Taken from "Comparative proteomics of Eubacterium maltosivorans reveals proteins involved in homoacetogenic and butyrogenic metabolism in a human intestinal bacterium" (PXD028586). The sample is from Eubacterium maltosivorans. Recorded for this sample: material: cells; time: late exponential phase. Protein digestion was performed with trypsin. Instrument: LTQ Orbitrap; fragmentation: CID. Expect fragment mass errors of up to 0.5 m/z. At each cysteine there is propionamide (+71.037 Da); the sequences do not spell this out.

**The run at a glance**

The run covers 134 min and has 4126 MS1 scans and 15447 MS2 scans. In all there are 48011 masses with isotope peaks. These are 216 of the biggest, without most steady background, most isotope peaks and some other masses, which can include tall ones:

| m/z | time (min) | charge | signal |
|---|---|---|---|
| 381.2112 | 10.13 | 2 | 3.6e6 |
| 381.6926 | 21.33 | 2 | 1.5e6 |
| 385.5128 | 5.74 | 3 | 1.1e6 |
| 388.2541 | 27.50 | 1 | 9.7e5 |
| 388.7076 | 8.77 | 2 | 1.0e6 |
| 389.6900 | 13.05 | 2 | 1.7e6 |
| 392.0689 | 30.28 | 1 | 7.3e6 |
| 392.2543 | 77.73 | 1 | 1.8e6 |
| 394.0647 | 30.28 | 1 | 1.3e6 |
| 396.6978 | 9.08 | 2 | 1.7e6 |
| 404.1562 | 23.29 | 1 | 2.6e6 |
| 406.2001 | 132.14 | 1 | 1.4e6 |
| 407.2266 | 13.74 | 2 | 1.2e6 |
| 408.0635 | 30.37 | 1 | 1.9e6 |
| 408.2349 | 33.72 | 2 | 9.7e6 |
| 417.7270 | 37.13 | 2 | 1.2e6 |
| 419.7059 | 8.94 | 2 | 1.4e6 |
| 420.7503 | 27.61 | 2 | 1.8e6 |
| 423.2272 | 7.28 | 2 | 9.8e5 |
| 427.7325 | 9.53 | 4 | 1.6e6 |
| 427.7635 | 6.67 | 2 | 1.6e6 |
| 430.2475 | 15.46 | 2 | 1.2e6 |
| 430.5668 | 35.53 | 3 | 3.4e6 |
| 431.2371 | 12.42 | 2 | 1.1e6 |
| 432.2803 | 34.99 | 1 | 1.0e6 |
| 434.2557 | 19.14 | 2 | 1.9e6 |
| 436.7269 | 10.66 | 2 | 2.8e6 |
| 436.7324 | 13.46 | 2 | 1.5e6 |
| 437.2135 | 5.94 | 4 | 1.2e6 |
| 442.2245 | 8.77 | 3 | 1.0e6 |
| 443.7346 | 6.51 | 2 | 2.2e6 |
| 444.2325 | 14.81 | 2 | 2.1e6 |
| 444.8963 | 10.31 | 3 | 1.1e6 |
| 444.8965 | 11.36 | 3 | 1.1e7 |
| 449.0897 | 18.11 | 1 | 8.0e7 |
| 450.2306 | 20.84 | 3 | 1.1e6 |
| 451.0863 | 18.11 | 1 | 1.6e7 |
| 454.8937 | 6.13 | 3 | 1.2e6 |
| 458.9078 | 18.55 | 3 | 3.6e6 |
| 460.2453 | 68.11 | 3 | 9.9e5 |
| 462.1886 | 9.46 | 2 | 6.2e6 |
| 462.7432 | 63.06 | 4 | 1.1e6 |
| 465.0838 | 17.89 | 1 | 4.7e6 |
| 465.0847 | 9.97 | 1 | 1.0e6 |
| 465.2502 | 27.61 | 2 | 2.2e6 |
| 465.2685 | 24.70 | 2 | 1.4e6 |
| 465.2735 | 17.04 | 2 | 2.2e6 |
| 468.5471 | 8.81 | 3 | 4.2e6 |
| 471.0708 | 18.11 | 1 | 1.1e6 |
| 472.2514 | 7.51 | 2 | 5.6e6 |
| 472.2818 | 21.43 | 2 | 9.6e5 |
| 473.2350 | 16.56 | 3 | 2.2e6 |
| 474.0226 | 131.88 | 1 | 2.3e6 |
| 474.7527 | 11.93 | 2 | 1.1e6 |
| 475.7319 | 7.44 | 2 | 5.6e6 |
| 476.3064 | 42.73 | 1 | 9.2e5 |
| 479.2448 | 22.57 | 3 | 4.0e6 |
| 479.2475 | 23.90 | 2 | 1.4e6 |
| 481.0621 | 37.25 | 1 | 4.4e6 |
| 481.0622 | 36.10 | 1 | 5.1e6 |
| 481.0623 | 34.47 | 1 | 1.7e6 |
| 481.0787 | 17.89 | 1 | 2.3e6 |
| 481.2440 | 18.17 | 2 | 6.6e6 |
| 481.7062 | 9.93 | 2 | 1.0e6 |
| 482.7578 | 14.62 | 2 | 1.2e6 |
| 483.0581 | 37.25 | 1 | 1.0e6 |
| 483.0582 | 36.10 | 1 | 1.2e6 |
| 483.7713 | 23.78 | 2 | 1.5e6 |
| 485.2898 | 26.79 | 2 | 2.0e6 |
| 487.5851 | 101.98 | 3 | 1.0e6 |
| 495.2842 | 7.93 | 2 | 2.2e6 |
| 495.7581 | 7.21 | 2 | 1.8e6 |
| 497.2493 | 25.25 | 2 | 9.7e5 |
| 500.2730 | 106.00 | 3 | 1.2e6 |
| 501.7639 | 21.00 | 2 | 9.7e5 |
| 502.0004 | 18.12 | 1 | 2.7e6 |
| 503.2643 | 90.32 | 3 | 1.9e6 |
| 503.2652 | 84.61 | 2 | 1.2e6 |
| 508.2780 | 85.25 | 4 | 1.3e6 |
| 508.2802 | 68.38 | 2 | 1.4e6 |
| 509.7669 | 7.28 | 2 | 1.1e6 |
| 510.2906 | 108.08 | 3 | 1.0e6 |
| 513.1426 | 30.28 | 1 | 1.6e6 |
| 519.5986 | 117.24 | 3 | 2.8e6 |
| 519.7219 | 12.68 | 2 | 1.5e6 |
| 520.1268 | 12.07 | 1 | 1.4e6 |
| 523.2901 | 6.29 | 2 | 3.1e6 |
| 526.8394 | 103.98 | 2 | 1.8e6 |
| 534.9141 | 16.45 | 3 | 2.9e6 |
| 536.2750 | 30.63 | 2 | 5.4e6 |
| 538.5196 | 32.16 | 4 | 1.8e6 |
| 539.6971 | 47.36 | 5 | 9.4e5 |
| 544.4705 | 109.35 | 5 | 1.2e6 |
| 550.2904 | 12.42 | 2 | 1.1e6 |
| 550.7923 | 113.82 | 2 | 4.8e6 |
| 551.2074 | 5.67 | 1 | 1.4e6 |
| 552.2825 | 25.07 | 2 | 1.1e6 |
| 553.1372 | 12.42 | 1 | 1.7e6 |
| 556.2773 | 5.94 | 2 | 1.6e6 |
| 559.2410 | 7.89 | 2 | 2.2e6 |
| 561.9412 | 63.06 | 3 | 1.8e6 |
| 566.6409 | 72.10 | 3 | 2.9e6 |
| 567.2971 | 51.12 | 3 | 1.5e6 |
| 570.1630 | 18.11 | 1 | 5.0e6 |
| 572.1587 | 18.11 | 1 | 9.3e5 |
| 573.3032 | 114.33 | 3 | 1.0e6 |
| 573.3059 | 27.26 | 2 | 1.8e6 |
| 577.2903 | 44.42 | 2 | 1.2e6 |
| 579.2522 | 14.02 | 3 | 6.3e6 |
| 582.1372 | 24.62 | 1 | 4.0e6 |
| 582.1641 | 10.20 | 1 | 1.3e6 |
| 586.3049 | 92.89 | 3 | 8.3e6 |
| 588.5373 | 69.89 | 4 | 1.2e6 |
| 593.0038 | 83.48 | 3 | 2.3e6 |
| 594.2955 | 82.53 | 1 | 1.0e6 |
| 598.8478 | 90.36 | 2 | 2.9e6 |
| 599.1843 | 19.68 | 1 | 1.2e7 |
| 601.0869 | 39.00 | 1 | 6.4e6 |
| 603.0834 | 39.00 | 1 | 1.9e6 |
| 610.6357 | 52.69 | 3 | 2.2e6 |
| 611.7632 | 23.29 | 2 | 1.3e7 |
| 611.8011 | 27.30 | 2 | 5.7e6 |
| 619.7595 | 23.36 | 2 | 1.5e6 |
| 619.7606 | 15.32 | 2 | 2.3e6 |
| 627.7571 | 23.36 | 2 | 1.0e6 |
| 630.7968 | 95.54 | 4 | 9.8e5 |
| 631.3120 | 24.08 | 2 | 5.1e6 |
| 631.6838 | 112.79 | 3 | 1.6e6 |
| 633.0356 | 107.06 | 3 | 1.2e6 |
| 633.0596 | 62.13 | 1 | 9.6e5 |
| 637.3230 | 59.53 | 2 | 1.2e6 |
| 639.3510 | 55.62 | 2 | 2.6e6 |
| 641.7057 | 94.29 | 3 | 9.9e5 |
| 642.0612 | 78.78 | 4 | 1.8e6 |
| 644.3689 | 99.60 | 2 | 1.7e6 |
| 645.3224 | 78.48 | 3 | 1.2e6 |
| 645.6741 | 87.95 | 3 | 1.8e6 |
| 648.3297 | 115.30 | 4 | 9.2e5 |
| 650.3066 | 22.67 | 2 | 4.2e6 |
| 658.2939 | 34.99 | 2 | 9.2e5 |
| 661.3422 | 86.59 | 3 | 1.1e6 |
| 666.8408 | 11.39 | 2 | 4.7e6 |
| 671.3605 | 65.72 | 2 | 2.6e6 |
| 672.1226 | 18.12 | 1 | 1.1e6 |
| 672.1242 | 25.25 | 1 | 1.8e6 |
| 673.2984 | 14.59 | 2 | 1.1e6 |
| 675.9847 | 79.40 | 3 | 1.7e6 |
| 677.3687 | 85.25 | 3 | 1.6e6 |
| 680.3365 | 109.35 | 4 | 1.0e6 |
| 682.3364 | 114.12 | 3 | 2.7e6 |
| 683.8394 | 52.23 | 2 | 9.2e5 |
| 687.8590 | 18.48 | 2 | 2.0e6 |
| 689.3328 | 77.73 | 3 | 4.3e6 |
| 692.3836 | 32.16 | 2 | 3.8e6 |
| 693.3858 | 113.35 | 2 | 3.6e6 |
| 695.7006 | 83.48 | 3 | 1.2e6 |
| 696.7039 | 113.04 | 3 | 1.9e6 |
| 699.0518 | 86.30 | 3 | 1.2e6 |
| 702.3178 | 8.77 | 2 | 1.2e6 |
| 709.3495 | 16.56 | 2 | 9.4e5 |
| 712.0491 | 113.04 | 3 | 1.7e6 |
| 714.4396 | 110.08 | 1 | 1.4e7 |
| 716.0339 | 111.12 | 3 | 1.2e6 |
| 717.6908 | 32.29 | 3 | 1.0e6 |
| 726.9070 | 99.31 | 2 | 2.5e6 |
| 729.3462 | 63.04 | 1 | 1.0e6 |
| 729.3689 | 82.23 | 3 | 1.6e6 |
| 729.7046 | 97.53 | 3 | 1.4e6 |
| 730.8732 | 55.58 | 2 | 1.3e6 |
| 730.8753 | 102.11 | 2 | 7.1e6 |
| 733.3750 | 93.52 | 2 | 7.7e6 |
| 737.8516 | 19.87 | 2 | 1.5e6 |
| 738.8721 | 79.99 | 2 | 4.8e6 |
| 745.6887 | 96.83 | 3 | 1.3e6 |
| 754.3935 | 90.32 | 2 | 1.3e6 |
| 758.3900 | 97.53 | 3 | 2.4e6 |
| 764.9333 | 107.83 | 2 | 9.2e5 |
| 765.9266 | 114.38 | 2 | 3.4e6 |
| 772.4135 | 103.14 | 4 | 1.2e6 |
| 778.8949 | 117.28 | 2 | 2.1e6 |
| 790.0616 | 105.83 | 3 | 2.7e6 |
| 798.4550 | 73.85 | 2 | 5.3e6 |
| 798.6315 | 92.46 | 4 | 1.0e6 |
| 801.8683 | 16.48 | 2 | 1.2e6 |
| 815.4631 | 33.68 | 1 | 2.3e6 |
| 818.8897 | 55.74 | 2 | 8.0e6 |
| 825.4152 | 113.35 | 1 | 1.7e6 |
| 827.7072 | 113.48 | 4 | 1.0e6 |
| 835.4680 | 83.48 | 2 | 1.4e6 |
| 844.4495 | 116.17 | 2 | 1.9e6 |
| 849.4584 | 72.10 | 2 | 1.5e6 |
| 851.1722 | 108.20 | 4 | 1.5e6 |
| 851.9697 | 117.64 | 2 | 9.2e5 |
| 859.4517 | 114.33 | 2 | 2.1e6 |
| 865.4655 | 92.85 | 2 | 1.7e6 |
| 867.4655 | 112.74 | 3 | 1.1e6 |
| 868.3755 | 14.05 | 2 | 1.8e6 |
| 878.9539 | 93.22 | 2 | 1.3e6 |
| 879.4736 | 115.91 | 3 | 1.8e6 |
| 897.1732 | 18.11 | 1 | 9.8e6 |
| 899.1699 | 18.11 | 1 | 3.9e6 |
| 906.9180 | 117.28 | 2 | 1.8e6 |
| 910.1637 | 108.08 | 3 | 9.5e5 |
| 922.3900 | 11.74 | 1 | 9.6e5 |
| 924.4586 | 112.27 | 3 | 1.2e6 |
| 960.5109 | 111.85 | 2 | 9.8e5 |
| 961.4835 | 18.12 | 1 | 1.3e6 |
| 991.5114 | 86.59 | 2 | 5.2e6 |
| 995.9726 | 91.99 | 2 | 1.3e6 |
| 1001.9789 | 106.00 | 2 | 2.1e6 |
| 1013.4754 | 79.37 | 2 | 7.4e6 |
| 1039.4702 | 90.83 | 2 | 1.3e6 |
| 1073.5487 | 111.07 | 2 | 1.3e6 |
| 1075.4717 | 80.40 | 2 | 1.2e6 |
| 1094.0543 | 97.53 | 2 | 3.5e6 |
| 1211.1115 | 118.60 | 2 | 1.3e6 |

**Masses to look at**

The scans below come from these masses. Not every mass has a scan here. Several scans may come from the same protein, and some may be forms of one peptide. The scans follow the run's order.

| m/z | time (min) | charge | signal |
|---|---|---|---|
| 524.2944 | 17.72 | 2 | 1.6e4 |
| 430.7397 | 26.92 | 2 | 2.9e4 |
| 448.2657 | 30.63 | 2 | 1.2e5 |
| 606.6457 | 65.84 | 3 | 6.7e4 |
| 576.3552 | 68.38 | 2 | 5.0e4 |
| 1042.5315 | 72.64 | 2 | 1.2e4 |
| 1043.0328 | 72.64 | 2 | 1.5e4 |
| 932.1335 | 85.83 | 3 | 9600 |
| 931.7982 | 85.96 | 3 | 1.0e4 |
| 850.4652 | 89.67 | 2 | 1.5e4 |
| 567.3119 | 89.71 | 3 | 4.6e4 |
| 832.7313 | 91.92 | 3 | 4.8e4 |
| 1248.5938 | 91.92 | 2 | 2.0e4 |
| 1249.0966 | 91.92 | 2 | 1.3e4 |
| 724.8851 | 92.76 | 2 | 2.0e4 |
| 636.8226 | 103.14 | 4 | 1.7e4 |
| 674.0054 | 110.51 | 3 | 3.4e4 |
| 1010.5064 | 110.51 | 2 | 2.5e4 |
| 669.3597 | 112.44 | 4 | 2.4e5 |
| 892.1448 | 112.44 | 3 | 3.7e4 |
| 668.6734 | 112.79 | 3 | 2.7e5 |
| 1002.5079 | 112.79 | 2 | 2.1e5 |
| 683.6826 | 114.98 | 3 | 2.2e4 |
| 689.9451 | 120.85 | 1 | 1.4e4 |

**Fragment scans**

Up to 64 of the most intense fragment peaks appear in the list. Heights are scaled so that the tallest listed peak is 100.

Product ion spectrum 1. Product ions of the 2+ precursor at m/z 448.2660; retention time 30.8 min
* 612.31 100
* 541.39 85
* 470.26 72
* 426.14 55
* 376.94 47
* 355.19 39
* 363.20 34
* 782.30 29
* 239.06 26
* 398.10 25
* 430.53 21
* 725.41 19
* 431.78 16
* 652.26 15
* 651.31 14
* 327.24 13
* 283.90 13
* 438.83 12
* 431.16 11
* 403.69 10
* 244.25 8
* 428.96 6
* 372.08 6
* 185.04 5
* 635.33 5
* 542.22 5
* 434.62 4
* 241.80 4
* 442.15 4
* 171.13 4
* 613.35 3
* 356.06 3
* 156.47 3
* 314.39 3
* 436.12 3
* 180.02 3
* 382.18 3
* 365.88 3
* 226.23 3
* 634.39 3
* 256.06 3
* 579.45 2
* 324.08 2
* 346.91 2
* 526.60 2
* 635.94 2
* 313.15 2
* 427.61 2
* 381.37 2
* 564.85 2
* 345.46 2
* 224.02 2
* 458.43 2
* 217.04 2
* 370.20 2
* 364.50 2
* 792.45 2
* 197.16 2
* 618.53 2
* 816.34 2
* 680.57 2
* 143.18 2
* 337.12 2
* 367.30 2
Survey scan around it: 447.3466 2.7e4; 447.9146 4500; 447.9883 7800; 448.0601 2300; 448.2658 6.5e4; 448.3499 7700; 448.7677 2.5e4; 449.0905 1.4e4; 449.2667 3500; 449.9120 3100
Call: LGLAAPEPK - 99%
Fragment annotation:
  171.13 b2
  244.25 y2
  256.06 a3
  283.90 b3
  327.24 a4
  355.19 b4
  363.20 y7++
  426.14 b5
  470.26 y4
  541.39 y5
  542.22 y5 isotope
  612.31 y6
  613.35 y6 isotope
  634.39 b7-H2O
  652.26 b7
  725.41 y7
  782.30 y8

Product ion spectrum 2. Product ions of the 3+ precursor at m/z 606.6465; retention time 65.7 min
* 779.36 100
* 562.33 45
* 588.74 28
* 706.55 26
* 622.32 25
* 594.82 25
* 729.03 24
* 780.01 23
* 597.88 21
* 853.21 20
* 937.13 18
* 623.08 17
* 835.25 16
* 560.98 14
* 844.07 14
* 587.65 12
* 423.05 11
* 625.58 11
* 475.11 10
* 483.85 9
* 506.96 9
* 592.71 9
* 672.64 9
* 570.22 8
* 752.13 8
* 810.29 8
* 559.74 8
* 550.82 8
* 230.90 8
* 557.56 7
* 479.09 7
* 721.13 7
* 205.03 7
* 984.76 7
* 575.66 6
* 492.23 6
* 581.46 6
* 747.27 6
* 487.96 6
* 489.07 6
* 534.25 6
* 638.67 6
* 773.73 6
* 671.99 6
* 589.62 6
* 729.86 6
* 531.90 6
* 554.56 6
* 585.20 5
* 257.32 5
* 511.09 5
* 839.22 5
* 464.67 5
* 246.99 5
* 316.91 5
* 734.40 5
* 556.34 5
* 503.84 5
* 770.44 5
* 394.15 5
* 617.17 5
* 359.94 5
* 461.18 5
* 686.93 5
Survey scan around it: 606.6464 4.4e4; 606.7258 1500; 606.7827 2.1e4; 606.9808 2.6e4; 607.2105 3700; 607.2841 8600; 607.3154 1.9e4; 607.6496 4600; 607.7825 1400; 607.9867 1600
Call: METNVPGVYAAGDLRPK - 35%
Fragment annotation:
  531.90 b10++
  622.32 y12++
  671.99 y13++
  729.03 y14++
  779.36 y15++
  844.07 y16++

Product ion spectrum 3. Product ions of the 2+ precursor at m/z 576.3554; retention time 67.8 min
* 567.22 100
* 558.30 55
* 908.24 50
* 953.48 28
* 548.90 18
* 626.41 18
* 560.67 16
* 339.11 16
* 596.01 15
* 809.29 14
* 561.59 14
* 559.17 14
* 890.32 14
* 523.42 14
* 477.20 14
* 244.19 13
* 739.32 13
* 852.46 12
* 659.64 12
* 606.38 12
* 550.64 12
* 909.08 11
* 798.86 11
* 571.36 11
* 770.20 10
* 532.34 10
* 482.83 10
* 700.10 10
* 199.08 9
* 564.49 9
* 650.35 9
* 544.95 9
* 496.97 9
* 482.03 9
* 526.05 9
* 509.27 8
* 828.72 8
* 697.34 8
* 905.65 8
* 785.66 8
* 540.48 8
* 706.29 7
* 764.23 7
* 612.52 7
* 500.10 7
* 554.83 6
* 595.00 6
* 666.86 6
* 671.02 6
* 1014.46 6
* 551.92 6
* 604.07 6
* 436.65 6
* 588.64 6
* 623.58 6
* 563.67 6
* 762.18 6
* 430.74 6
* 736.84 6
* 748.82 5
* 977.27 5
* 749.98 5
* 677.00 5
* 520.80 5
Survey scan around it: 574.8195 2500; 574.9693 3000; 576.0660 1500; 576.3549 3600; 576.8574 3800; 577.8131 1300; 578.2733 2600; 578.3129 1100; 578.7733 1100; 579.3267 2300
Call: VVTIIDPAVPK - 99%
Fragment annotation:
  199.08 b2
  244.19 y2
  477.20 y9++
  567.22 p-H2O++
  626.41 y6
  739.32 y7
  809.29 b8
  852.46 y8
  890.32 b9-H2O
  908.24 b9
  909.08 b9 isotope
  953.48 y9

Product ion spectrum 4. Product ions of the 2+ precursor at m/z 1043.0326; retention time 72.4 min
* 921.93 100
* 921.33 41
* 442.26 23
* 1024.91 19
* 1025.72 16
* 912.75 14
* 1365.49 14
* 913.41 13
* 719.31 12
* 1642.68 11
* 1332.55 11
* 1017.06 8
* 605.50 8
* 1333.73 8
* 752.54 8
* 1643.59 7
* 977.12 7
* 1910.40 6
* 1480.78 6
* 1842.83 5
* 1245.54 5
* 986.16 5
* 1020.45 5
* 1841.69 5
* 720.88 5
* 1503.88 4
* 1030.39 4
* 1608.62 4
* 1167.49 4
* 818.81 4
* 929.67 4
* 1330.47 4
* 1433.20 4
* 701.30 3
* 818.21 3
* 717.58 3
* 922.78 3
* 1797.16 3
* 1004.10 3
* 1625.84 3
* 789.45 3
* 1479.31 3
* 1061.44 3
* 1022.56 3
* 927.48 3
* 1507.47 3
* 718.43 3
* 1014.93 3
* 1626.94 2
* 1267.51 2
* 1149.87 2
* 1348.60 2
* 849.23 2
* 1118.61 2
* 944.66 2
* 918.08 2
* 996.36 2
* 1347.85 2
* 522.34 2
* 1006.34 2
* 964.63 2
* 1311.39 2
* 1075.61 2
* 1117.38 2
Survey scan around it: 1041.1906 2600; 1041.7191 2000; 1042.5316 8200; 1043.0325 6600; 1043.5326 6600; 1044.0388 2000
Call: NQPGGQAVNTAEVVN(deam)YPGIR - 70%; alternatively NQPGGQAVNTAEVVNYPGIR isolated at M+1 - 10%; alternatively NQPGGQAVN(deam)TAEVVNYPGIR - 10%
The 1 Da shift has two readings: isotope or deamidation.
Fragment annotation for the leading candidate:
  442.26 y4
  605.50 y5
  752.54 b8 or y14++
  849.23 b9-NH3
  913.41 y18-H2O++ or y18-NH3++
  921.93 y18++
  986.16 y19++
  1020.45 b11-H2O
  1030.39 y9-NH3
  1118.61 y10
  1167.49 b12
  1347.85 b14-H2O
  1348.60 b14-NH3
  1365.49 b14
  1480.78 b15
  1503.88 y14
  1625.84 b16-H2O
  1626.94 b16-H2O isotope

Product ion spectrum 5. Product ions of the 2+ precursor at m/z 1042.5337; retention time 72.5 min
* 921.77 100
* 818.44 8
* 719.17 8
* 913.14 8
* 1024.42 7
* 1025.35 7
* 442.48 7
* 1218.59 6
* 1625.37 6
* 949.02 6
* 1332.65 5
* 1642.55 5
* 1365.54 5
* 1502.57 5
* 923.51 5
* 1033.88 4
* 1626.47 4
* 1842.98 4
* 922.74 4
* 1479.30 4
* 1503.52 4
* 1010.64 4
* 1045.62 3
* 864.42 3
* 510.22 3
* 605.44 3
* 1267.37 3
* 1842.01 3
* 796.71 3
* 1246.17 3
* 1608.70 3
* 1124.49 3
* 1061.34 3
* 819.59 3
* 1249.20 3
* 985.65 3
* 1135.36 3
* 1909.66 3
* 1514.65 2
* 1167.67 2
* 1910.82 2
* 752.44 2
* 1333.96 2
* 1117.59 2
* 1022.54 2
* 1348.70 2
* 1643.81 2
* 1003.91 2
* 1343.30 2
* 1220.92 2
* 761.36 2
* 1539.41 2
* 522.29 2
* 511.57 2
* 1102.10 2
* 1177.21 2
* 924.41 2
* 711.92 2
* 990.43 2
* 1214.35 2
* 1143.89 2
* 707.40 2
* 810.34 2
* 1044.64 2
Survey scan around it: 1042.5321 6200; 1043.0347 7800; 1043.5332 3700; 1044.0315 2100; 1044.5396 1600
Call: NQPGGQAVNTAEVVNYPGIR - 99%
Fragment annotation:
  719.17 y6
  818.44 y7
  819.59 y7 isotope
  921.77 y18++
  1117.59 y10
  1218.59 y11
  1332.65 y12
  1365.54 b14
  1502.57 y14
  1503.52 y14 isotope
  1642.55 b16
  1842.01 y18
  1842.98 y18 isotope
  1909.66 b19
  1910.82 b19 isotope

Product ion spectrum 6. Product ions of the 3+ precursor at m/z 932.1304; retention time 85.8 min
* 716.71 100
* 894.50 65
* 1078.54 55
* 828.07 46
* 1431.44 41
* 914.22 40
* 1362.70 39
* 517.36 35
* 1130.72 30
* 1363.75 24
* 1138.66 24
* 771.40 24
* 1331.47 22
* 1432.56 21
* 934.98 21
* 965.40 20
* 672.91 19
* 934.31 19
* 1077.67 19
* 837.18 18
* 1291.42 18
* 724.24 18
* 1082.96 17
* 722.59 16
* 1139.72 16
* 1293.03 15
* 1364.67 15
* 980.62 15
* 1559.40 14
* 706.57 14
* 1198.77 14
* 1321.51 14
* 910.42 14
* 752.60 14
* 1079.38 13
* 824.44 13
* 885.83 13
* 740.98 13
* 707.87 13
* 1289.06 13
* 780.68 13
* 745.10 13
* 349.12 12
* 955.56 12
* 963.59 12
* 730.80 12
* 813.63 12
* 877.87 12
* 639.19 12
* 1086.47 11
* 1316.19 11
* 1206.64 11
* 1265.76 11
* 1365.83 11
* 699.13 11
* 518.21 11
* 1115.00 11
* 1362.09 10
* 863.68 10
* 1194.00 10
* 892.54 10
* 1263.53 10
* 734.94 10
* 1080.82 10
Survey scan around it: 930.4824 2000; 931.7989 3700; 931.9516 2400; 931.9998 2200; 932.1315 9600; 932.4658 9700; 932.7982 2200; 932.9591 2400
Call: AVKTPAAPEPEAEAPQ(deam)GAEDGFIPAAMK - 55%; alternatively AVKTPAAPEPEAEAPQGAEDGFIPAAMK isolated at M+1 - 35%
The 1 Da shift has two readings: isotope or deamidation.
Fragment annotation for the leading candidate:
  349.12 y3
  517.36 y5
  518.21 y5 isotope
  672.91 b14-H2O++
  716.71 y14++
  730.80 b15++
  752.60 y15++
  965.40 y19++
  1078.54 y10
  1079.38 y10 isotope
  1082.96 b22++
  1130.72 b23-H2O++
  1206.64 y12
  1362.09 y27++

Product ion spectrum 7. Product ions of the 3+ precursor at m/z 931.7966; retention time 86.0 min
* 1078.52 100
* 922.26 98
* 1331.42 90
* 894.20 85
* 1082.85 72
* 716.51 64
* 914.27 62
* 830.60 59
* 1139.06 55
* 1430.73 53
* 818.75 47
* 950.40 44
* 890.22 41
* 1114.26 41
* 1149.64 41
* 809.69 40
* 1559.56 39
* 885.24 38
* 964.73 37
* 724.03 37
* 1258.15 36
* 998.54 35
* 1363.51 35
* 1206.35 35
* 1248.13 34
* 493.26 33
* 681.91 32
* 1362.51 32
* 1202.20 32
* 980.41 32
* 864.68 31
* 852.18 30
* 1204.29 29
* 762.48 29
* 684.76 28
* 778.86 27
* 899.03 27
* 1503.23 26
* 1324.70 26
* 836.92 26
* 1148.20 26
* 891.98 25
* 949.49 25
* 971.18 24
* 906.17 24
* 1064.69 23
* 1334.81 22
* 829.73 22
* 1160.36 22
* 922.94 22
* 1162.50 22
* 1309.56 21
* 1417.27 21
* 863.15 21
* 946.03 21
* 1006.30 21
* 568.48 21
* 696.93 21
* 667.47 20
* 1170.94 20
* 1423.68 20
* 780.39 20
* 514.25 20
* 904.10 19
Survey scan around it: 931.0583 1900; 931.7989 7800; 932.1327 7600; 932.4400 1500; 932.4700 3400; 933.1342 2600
Call: AVKTPAAPEPEAEAPQGAEDGFIPAAMK - 99%
Fragment annotation:
  568.48 b6
  681.91 b14++
  716.51 y14++
  852.18 y17++
  922.94 b19++
  949.49 y9
  964.73 y19++
  980.41 b20++
  1078.52 y10
  1082.85 b22++
  1139.06 b23++
  1149.64 y11
  1162.50 b12
  1206.35 y12
  1248.13 y25++
  1334.81 y13
  1362.51 b14

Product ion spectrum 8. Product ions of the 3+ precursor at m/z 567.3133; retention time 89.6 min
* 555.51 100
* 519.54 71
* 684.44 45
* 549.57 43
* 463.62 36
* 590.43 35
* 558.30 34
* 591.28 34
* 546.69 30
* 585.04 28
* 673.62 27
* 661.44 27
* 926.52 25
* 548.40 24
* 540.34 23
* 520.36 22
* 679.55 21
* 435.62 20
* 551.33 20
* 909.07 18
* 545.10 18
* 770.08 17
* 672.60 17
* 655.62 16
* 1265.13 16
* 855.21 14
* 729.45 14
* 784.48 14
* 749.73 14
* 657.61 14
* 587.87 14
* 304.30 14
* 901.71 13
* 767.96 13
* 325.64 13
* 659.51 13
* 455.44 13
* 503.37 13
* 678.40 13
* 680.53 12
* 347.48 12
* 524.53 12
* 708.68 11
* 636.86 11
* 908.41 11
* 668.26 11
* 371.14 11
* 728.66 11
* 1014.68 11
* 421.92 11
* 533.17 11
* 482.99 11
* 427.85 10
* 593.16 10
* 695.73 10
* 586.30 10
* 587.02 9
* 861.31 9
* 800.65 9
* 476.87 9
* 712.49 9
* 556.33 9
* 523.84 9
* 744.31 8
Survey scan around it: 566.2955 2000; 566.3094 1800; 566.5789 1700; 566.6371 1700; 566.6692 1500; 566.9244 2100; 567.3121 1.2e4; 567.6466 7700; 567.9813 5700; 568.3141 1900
Call: QIVTAVADGAIAATAAEK - 99%
Fragment annotation:
  463.62 b10++
  519.54 y5
  545.10 y12++
  590.43 y6
  661.44 y7
  926.52 b10

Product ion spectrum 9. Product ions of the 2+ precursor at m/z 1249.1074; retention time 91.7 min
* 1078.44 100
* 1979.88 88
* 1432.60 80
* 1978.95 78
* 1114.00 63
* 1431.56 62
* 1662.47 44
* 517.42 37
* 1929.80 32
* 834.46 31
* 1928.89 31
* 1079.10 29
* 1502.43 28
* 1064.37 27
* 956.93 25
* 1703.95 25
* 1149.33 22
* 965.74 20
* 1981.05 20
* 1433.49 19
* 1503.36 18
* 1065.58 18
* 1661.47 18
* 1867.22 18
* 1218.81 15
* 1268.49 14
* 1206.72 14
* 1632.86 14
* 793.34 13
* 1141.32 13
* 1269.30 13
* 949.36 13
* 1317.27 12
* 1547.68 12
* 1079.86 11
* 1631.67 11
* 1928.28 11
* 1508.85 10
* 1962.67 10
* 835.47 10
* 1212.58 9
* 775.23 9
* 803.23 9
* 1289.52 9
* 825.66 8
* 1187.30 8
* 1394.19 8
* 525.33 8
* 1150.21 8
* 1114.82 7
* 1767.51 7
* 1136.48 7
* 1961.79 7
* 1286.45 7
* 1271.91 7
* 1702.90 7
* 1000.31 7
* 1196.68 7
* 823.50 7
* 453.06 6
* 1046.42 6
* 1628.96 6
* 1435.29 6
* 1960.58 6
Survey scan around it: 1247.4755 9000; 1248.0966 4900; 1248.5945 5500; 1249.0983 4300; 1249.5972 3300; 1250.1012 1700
Call: TPAAPEPEAEAPQ(deam)GAEDGFIPAAMK isolated at M+1 - 50%; alternatively TPAAPEPEAEAPQGAEDGFIPAAMK isolated at M+2 - 35%
The 1 Da shift has two readings: isotope or deamidation.
Fragment annotation for the leading candidate:
  517.42 y5
  775.23 b8-H2O
  793.34 b8
  834.46 y8
  835.47 y8 isotope
  949.36 y9
  965.74 y19++
  1046.42 b11-H2O
  1064.37 b11
  1078.44 y10
  1114.00 y22++
  1149.33 y11 or y23++
  1206.72 y12
  1432.60 y14
  1433.49 y14 isotope
  1547.68 b16
  1632.86 y16
  1662.47 b17
  1703.95 y17
  1929.80 y19
  1962.67 b20-NH3

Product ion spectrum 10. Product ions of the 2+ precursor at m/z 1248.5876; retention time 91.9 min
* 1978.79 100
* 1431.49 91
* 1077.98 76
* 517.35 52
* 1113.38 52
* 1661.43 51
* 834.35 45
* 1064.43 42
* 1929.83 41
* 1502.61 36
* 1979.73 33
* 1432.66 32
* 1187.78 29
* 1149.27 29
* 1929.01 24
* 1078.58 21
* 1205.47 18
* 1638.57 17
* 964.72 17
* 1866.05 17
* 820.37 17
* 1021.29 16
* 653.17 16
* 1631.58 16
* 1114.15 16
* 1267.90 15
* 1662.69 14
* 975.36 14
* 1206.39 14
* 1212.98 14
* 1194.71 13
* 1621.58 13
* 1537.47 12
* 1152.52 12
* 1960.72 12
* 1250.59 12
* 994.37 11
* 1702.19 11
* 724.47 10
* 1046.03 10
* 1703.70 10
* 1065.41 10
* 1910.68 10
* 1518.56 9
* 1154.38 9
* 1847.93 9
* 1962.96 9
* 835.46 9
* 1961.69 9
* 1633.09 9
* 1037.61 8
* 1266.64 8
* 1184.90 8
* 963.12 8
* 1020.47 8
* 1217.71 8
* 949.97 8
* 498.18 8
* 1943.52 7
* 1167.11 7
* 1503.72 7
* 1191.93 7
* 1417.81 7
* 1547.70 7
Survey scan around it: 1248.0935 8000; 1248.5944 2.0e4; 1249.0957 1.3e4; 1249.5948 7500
Call: TPAAPEPEAEAPQGAEDGFIPAAMK isolated at M+1 - 98%
Fragment annotation:
  517.35 y5
  834.35 y8
  835.46 y8 isotope
  964.72 y19++
  975.36 b10-H2O
  1020.47 y20-H2O++
  1064.43 b11
  1065.41 b11 isotope
  1077.98 y21++
  1078.58 y10
  1113.38 y22++
  1149.27 y11 or y23++
  1417.81 b15
  1431.49 y14
  1432.66 y14 isotope
  1502.61 y15
  1503.72 y15 isotope
  1518.56 a16
  1631.58 y16
  1661.43 b17
  1929.01 y19
  1960.72 b20-H2O
  1961.69 b20-H2O isotope
  1978.79 b20
  1979.73 b20 isotope

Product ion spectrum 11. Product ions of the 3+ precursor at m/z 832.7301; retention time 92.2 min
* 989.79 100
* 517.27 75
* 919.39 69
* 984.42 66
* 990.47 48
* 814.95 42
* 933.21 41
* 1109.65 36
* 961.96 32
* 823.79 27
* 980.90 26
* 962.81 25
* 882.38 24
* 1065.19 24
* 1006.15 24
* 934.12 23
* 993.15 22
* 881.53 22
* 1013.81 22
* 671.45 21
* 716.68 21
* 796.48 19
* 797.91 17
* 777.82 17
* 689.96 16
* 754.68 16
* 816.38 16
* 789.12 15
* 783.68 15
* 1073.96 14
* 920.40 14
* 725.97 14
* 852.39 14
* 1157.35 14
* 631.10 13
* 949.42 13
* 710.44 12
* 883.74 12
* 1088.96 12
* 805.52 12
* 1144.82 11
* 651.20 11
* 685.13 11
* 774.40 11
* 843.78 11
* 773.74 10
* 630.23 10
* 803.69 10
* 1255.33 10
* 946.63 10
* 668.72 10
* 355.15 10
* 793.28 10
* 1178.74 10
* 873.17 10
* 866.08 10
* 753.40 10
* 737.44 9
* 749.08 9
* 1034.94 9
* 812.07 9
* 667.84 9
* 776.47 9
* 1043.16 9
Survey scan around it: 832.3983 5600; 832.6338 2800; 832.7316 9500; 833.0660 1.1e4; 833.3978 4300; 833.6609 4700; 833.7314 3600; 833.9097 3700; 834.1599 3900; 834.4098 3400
Call: TPAAPEPEAEAPQGAEDGFIPAAMK isolated at M+1 - 85%
Fragment annotation:
  517.27 y5
  630.23 y6
  667.84 y13++
  716.68 y14++
  793.28 b8
  816.38 y16++ or y8-H2O
  852.39 y17++
  933.21 b19++
  949.42 y9
  989.79 b20++
  1073.96 b22++
  1109.65 b23++

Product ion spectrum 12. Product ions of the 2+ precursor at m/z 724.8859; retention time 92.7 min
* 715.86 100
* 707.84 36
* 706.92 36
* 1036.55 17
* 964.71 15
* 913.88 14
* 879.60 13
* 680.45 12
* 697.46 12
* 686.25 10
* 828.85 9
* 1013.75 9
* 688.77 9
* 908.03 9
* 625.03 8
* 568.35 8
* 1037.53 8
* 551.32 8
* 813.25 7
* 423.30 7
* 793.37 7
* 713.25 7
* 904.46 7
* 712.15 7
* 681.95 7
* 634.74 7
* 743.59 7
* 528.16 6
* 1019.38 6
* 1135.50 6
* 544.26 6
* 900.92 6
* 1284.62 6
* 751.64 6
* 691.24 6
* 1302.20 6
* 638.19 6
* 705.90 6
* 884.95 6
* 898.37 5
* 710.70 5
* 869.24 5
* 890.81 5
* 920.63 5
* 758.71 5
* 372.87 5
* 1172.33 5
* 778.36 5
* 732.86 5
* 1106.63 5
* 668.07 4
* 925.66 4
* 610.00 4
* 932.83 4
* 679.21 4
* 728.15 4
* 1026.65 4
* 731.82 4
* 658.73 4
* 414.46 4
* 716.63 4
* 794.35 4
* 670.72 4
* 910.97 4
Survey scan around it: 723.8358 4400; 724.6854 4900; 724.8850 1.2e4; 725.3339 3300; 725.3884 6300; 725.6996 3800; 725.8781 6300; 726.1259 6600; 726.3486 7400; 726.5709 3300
Call: EALVDQIEKFEK - 99%
Fragment annotation:
  423.30 y3
  528.16 b5
  551.32 y4
  625.03 y10++
  680.45 y5
  715.86 p-H2O++
  793.37 y6
  794.35 y6 isotope
  898.37 b8
  904.46 y7-NH3
  1026.65 b9
  1036.55 y8
  1037.53 y8 isotope
  1135.50 y9
  1284.62 b11-H2O

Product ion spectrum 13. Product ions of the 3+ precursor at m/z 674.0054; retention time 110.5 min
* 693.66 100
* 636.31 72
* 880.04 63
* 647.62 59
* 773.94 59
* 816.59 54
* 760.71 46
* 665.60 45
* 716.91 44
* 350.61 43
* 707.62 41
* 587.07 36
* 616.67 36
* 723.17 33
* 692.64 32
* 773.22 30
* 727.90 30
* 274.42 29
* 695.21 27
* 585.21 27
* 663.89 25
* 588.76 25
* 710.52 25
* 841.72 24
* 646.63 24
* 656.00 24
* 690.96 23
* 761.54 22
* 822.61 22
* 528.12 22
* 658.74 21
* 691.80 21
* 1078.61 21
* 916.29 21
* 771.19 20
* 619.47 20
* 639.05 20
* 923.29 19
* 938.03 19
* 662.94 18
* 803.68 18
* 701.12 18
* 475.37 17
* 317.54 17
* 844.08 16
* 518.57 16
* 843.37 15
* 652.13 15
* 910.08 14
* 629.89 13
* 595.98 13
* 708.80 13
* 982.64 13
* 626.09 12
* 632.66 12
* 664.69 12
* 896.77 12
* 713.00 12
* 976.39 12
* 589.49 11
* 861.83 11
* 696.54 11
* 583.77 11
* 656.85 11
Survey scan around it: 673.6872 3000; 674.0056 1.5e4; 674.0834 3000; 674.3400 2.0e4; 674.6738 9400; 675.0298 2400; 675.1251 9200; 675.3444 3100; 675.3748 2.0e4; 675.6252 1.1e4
Call: M(ox)IQAEDSQGLTEILSNVR - 99%
Fragment annotation:
  475.37 y4
  595.98 b11++
  658.74 y12++
  773.22 b14++ or b7-H2O
  816.59 y15++
  976.39 b9

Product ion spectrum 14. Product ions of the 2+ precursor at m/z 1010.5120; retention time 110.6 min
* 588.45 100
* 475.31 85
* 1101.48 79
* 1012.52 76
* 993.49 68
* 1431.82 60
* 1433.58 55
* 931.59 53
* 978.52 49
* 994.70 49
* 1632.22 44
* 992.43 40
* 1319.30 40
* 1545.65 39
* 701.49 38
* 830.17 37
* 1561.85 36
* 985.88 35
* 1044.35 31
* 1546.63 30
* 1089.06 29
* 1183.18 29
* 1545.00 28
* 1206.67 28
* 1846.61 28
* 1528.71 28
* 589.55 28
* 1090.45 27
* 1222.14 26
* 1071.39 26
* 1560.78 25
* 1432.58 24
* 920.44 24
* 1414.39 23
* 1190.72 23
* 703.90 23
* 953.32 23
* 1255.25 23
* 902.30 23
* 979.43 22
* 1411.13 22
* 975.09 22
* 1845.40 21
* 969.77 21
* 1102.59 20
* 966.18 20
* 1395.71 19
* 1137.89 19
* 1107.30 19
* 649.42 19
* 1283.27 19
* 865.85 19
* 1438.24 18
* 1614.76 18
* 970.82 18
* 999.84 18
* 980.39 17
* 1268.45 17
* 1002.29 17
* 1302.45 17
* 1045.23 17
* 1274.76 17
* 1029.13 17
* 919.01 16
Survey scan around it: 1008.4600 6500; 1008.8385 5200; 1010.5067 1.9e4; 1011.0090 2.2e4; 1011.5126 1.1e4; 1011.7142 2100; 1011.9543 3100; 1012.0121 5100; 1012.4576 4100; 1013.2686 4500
Call: M(ox)IQAEDSQGLTEILSNVR - 99%
Fragment annotation:
  475.31 y4
  588.45 y5
  589.55 y5 isotope
  701.49 y6
  830.17 y7
  902.30 b8-NH3
  931.59 y8
  1002.29 p-NH3++
  1044.35 y9
  1045.23 y9 isotope
  1071.39 b10-H2O
  1101.48 y10
  1102.59 y10 isotope
  1190.72 b11
  1302.45 b12-NH3
  1431.82 y13
  1528.71 b14-NH3
  1545.65 b14
  1546.63 b14 isotope
  1560.78 y14
  1614.76 b15-H2O or y15-NH3

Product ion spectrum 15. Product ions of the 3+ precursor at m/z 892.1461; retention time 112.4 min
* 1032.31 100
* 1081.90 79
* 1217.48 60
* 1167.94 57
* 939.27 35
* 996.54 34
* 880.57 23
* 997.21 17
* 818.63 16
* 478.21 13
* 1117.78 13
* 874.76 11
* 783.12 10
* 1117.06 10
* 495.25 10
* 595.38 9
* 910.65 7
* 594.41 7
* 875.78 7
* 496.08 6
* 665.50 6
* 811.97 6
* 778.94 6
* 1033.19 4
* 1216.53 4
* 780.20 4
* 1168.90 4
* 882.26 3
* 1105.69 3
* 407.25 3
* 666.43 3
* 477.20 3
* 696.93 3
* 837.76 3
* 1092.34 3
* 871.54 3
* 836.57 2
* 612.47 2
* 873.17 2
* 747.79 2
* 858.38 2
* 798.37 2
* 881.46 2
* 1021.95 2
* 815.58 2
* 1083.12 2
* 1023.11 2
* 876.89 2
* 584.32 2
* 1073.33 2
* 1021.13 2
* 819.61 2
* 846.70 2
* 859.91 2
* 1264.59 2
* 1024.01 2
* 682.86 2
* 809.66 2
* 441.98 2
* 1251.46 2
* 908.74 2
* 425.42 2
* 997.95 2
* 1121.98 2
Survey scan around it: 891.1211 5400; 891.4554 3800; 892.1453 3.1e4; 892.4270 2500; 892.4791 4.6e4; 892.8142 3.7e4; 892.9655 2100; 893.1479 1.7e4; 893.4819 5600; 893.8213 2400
Call: QIVTAVADGAIAATAAEKYVAAERER - 99%
Fragment annotation:
  495.25 b5-H2O
  594.41 b6-H2O
  595.38 b6-NH3
  612.47 b6
  696.93 y12++
  783.12 y14++
  798.37 b8
  818.63 y15++
  874.76 y16++
  910.65 y17++
  939.27 y18++
  996.54 y19++
  1032.31 y20++
  1081.90 y21++
  1117.06 y22++
  1167.94 y23++
  1217.48 y24++

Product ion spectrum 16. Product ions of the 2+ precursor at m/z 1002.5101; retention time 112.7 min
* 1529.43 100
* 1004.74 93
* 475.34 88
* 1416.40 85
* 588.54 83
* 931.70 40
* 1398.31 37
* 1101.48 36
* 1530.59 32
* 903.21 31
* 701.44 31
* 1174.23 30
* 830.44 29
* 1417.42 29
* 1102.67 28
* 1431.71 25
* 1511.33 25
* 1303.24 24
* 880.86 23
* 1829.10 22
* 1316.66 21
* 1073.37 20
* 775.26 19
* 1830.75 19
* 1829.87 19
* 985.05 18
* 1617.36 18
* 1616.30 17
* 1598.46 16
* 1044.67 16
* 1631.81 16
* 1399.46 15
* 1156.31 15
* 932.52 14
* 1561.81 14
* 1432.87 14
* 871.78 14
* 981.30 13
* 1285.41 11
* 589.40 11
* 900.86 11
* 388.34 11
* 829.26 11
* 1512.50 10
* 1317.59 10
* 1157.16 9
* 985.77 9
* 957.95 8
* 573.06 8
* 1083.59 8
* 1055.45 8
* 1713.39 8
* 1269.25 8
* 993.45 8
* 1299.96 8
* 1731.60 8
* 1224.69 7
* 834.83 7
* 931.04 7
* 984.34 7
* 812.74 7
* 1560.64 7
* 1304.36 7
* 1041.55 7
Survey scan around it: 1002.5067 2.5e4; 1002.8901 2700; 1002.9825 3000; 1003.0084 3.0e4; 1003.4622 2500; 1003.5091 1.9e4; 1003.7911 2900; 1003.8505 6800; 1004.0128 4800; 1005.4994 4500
Against scan 14, this peptide measures about 16.00 Da lighter. The peaks in common include that scan's y5, y6, y7, y8, y9, y10, y13 and y14. Shifted by that mass: that scan's b11 to 1174.23, b14 to 1529.43.
Call: MIQAEDSQGLTEILSNVR - 99%
Fragment annotation:
  388.34 y3
  475.34 y4
  573.06 b5
  588.54 y5
  589.40 y5 isotope
  701.44 y6
  775.26 b7
  830.44 y7
  880.86 y16++
  903.21 b8
  931.70 y8
  932.52 y8 isotope
  993.45 p-H2O++
  1044.67 y9
  1055.45 b10-H2O
  1073.37 b10
  1083.59 y10-H2O
  1101.48 y10
  1102.67 y10 isotope
  1174.23 b11
  1285.41 b12-H2O
  1316.66 y12
  1317.59 y12 isotope
  1416.40 b13
  1417.42 b13 isotope
  1431.71 y13
  1432.87 y13 isotope
  1529.43 b14
  1530.59 b14 isotope
  1560.64 y14
  1631.81 y15

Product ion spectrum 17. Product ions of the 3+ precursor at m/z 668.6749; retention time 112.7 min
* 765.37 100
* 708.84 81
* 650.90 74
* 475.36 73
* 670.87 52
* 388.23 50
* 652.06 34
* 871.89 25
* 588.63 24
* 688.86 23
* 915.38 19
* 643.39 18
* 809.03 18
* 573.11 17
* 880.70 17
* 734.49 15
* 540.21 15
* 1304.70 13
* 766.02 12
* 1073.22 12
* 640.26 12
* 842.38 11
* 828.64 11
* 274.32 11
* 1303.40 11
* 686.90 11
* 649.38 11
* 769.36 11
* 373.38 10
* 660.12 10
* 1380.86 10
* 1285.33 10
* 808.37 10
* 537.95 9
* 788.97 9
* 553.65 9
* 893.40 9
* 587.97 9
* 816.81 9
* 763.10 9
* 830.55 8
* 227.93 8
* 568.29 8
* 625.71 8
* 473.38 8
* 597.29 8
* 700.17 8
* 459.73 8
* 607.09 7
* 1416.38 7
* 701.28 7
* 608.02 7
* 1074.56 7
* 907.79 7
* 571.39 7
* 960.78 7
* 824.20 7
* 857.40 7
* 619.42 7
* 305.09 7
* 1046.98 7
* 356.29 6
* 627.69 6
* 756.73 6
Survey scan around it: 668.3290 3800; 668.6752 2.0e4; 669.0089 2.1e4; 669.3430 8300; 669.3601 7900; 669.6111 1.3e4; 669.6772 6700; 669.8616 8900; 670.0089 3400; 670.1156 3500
Same neutral mass as scan 16, at another charge and at about the same time. The peaks in common include scan 16's b5, y3, y4, y7 and y16++.
Call: MIQAEDSQGLTEILSNVR - 99%
Fragment annotation:
  274.32 y2
  356.29 b3-NH3
  373.38 b3
  388.23 y3
  475.36 y4
  571.39 y5-NH3
  573.11 b5
  587.97 b11++
  643.39 b12-H2O++
  708.84 b13++
  765.37 b14++
  809.03 b15++
  816.81 y15++
  830.55 y7
  880.70 y16++
  915.38 b17++
  1303.40 b12

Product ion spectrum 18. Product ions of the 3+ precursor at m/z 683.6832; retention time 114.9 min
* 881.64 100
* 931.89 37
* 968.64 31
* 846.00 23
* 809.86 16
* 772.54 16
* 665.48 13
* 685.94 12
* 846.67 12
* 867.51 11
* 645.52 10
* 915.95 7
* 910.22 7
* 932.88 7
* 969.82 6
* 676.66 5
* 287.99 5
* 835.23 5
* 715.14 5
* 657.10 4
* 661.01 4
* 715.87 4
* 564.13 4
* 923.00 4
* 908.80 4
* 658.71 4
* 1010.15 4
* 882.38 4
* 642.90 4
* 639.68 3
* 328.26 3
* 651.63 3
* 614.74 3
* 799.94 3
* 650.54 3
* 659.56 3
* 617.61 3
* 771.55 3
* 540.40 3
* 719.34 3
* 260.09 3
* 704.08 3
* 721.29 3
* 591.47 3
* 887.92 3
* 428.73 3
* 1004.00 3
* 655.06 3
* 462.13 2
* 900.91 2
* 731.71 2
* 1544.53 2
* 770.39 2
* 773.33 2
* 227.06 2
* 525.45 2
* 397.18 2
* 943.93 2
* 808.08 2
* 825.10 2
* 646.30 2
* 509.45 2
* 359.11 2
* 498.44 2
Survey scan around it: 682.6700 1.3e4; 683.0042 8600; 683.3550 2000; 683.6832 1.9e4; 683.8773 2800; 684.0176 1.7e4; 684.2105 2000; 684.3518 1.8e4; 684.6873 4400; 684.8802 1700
Call: ICAFDINEEVLEDALRK - 99%
Fragment annotation:
  260.09 a2
  287.99 b2
  359.11 b3
  772.54 y13++
  846.00 y14++
  881.64 y15++
  968.64 y16++

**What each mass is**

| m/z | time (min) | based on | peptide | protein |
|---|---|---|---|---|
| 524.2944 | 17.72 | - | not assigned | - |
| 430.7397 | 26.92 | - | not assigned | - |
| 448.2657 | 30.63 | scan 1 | LGLAAPEPK | FAD-binding protein (A0A4P9CA20) |
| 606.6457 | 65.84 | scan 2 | METNVPGVYAAGDLRPK (only a guess) | FAD-binding protein (A0A4P9CA20), if the peptide is right |
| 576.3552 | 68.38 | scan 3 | VVTIIDPAVPK | FAD-binding protein (A0A4P9CA20) |
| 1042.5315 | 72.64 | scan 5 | NQPGGQAVNTAEVVNYPGIR | FAD-binding protein (A0A4P9CA20) |
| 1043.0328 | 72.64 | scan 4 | NQPGGQAVNTAEVVN(deam)YPGIR (uncertain) | FAD-binding protein (A0A4P9CA20) |
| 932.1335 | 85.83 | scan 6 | AVKTPAAPEPEAEAPQ(deam)GAEDGFIPAAMK (uncertain) | FAD-binding protein (A0A4P9CA20) |
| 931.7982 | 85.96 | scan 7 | AVKTPAAPEPEAEAPQGAEDGFIPAAMK | FAD-binding protein (A0A4P9CA20) |
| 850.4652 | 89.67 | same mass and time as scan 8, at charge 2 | QIVTAVADGAIAATAAEK | FAD-binding protein (A0A4P9CA20) |
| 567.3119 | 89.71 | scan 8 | QIVTAVADGAIAATAAEK | FAD-binding protein (A0A4P9CA20) |
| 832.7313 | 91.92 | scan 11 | TPAAPEPEAEAPQGAEDGFIPAAMK isolated at M+1 | FAD-binding protein (A0A4P9CA20) |
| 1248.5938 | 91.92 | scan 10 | TPAAPEPEAEAPQGAEDGFIPAAMK isolated at M+1 | FAD-binding protein (A0A4P9CA20) |
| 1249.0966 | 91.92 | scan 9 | TPAAPEPEAEAPQ(deam)GAEDGFIPAAMK isolated at M+1 (uncertain) | FAD-binding protein (A0A4P9CA20) |
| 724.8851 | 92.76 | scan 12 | EALVDQIEKFEK | Prephenate dehydrogenase (A0A4P9CC05) |
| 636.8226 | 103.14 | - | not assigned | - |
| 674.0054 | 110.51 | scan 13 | M(ox)IQAEDSQGLTEILSNVR | Prephenate dehydrogenase (A0A4P9CC05) |
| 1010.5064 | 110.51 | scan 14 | M(ox)IQAEDSQGLTEILSNVR | Prephenate dehydrogenase (A0A4P9CC05) |
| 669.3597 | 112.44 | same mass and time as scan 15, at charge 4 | QIVTAVADGAIAATAAEKYVAAERER | FAD-binding protein (A0A4P9CA20) |
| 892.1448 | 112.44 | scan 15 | QIVTAVADGAIAATAAEKYVAAERER | FAD-binding protein (A0A4P9CA20) |
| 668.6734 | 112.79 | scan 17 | MIQAEDSQGLTEILSNVR | Prephenate dehydrogenase (A0A4P9CC05) |
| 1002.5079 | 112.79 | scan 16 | MIQAEDSQGLTEILSNVR | Prephenate dehydrogenase (A0A4P9CC05) |
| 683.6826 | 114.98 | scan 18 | ICAFDINEEVLEDALRK | Prephenate dehydrogenase (A0A4P9CC05) |
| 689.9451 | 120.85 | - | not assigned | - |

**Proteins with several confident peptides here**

- Scans 1, 3, 4, 5, 6, 7, 8, 9, 10, 11 and 15: 7 peptides of FAD-binding protein (CPZ25_014275, A0A4P9CA20). These scans cover residues 36-55, 288-350 and 366-376 of its 555 residues. Scan 2 may belong here too.
- Scans 12, 13, 14, 16, 17 and 18: 3 peptides of Prephenate dehydrogenase (CPZ25_013970, A0A4P9CC05). These scans cover residues 33-49, 243-254 and 262-279 of its 300 residues.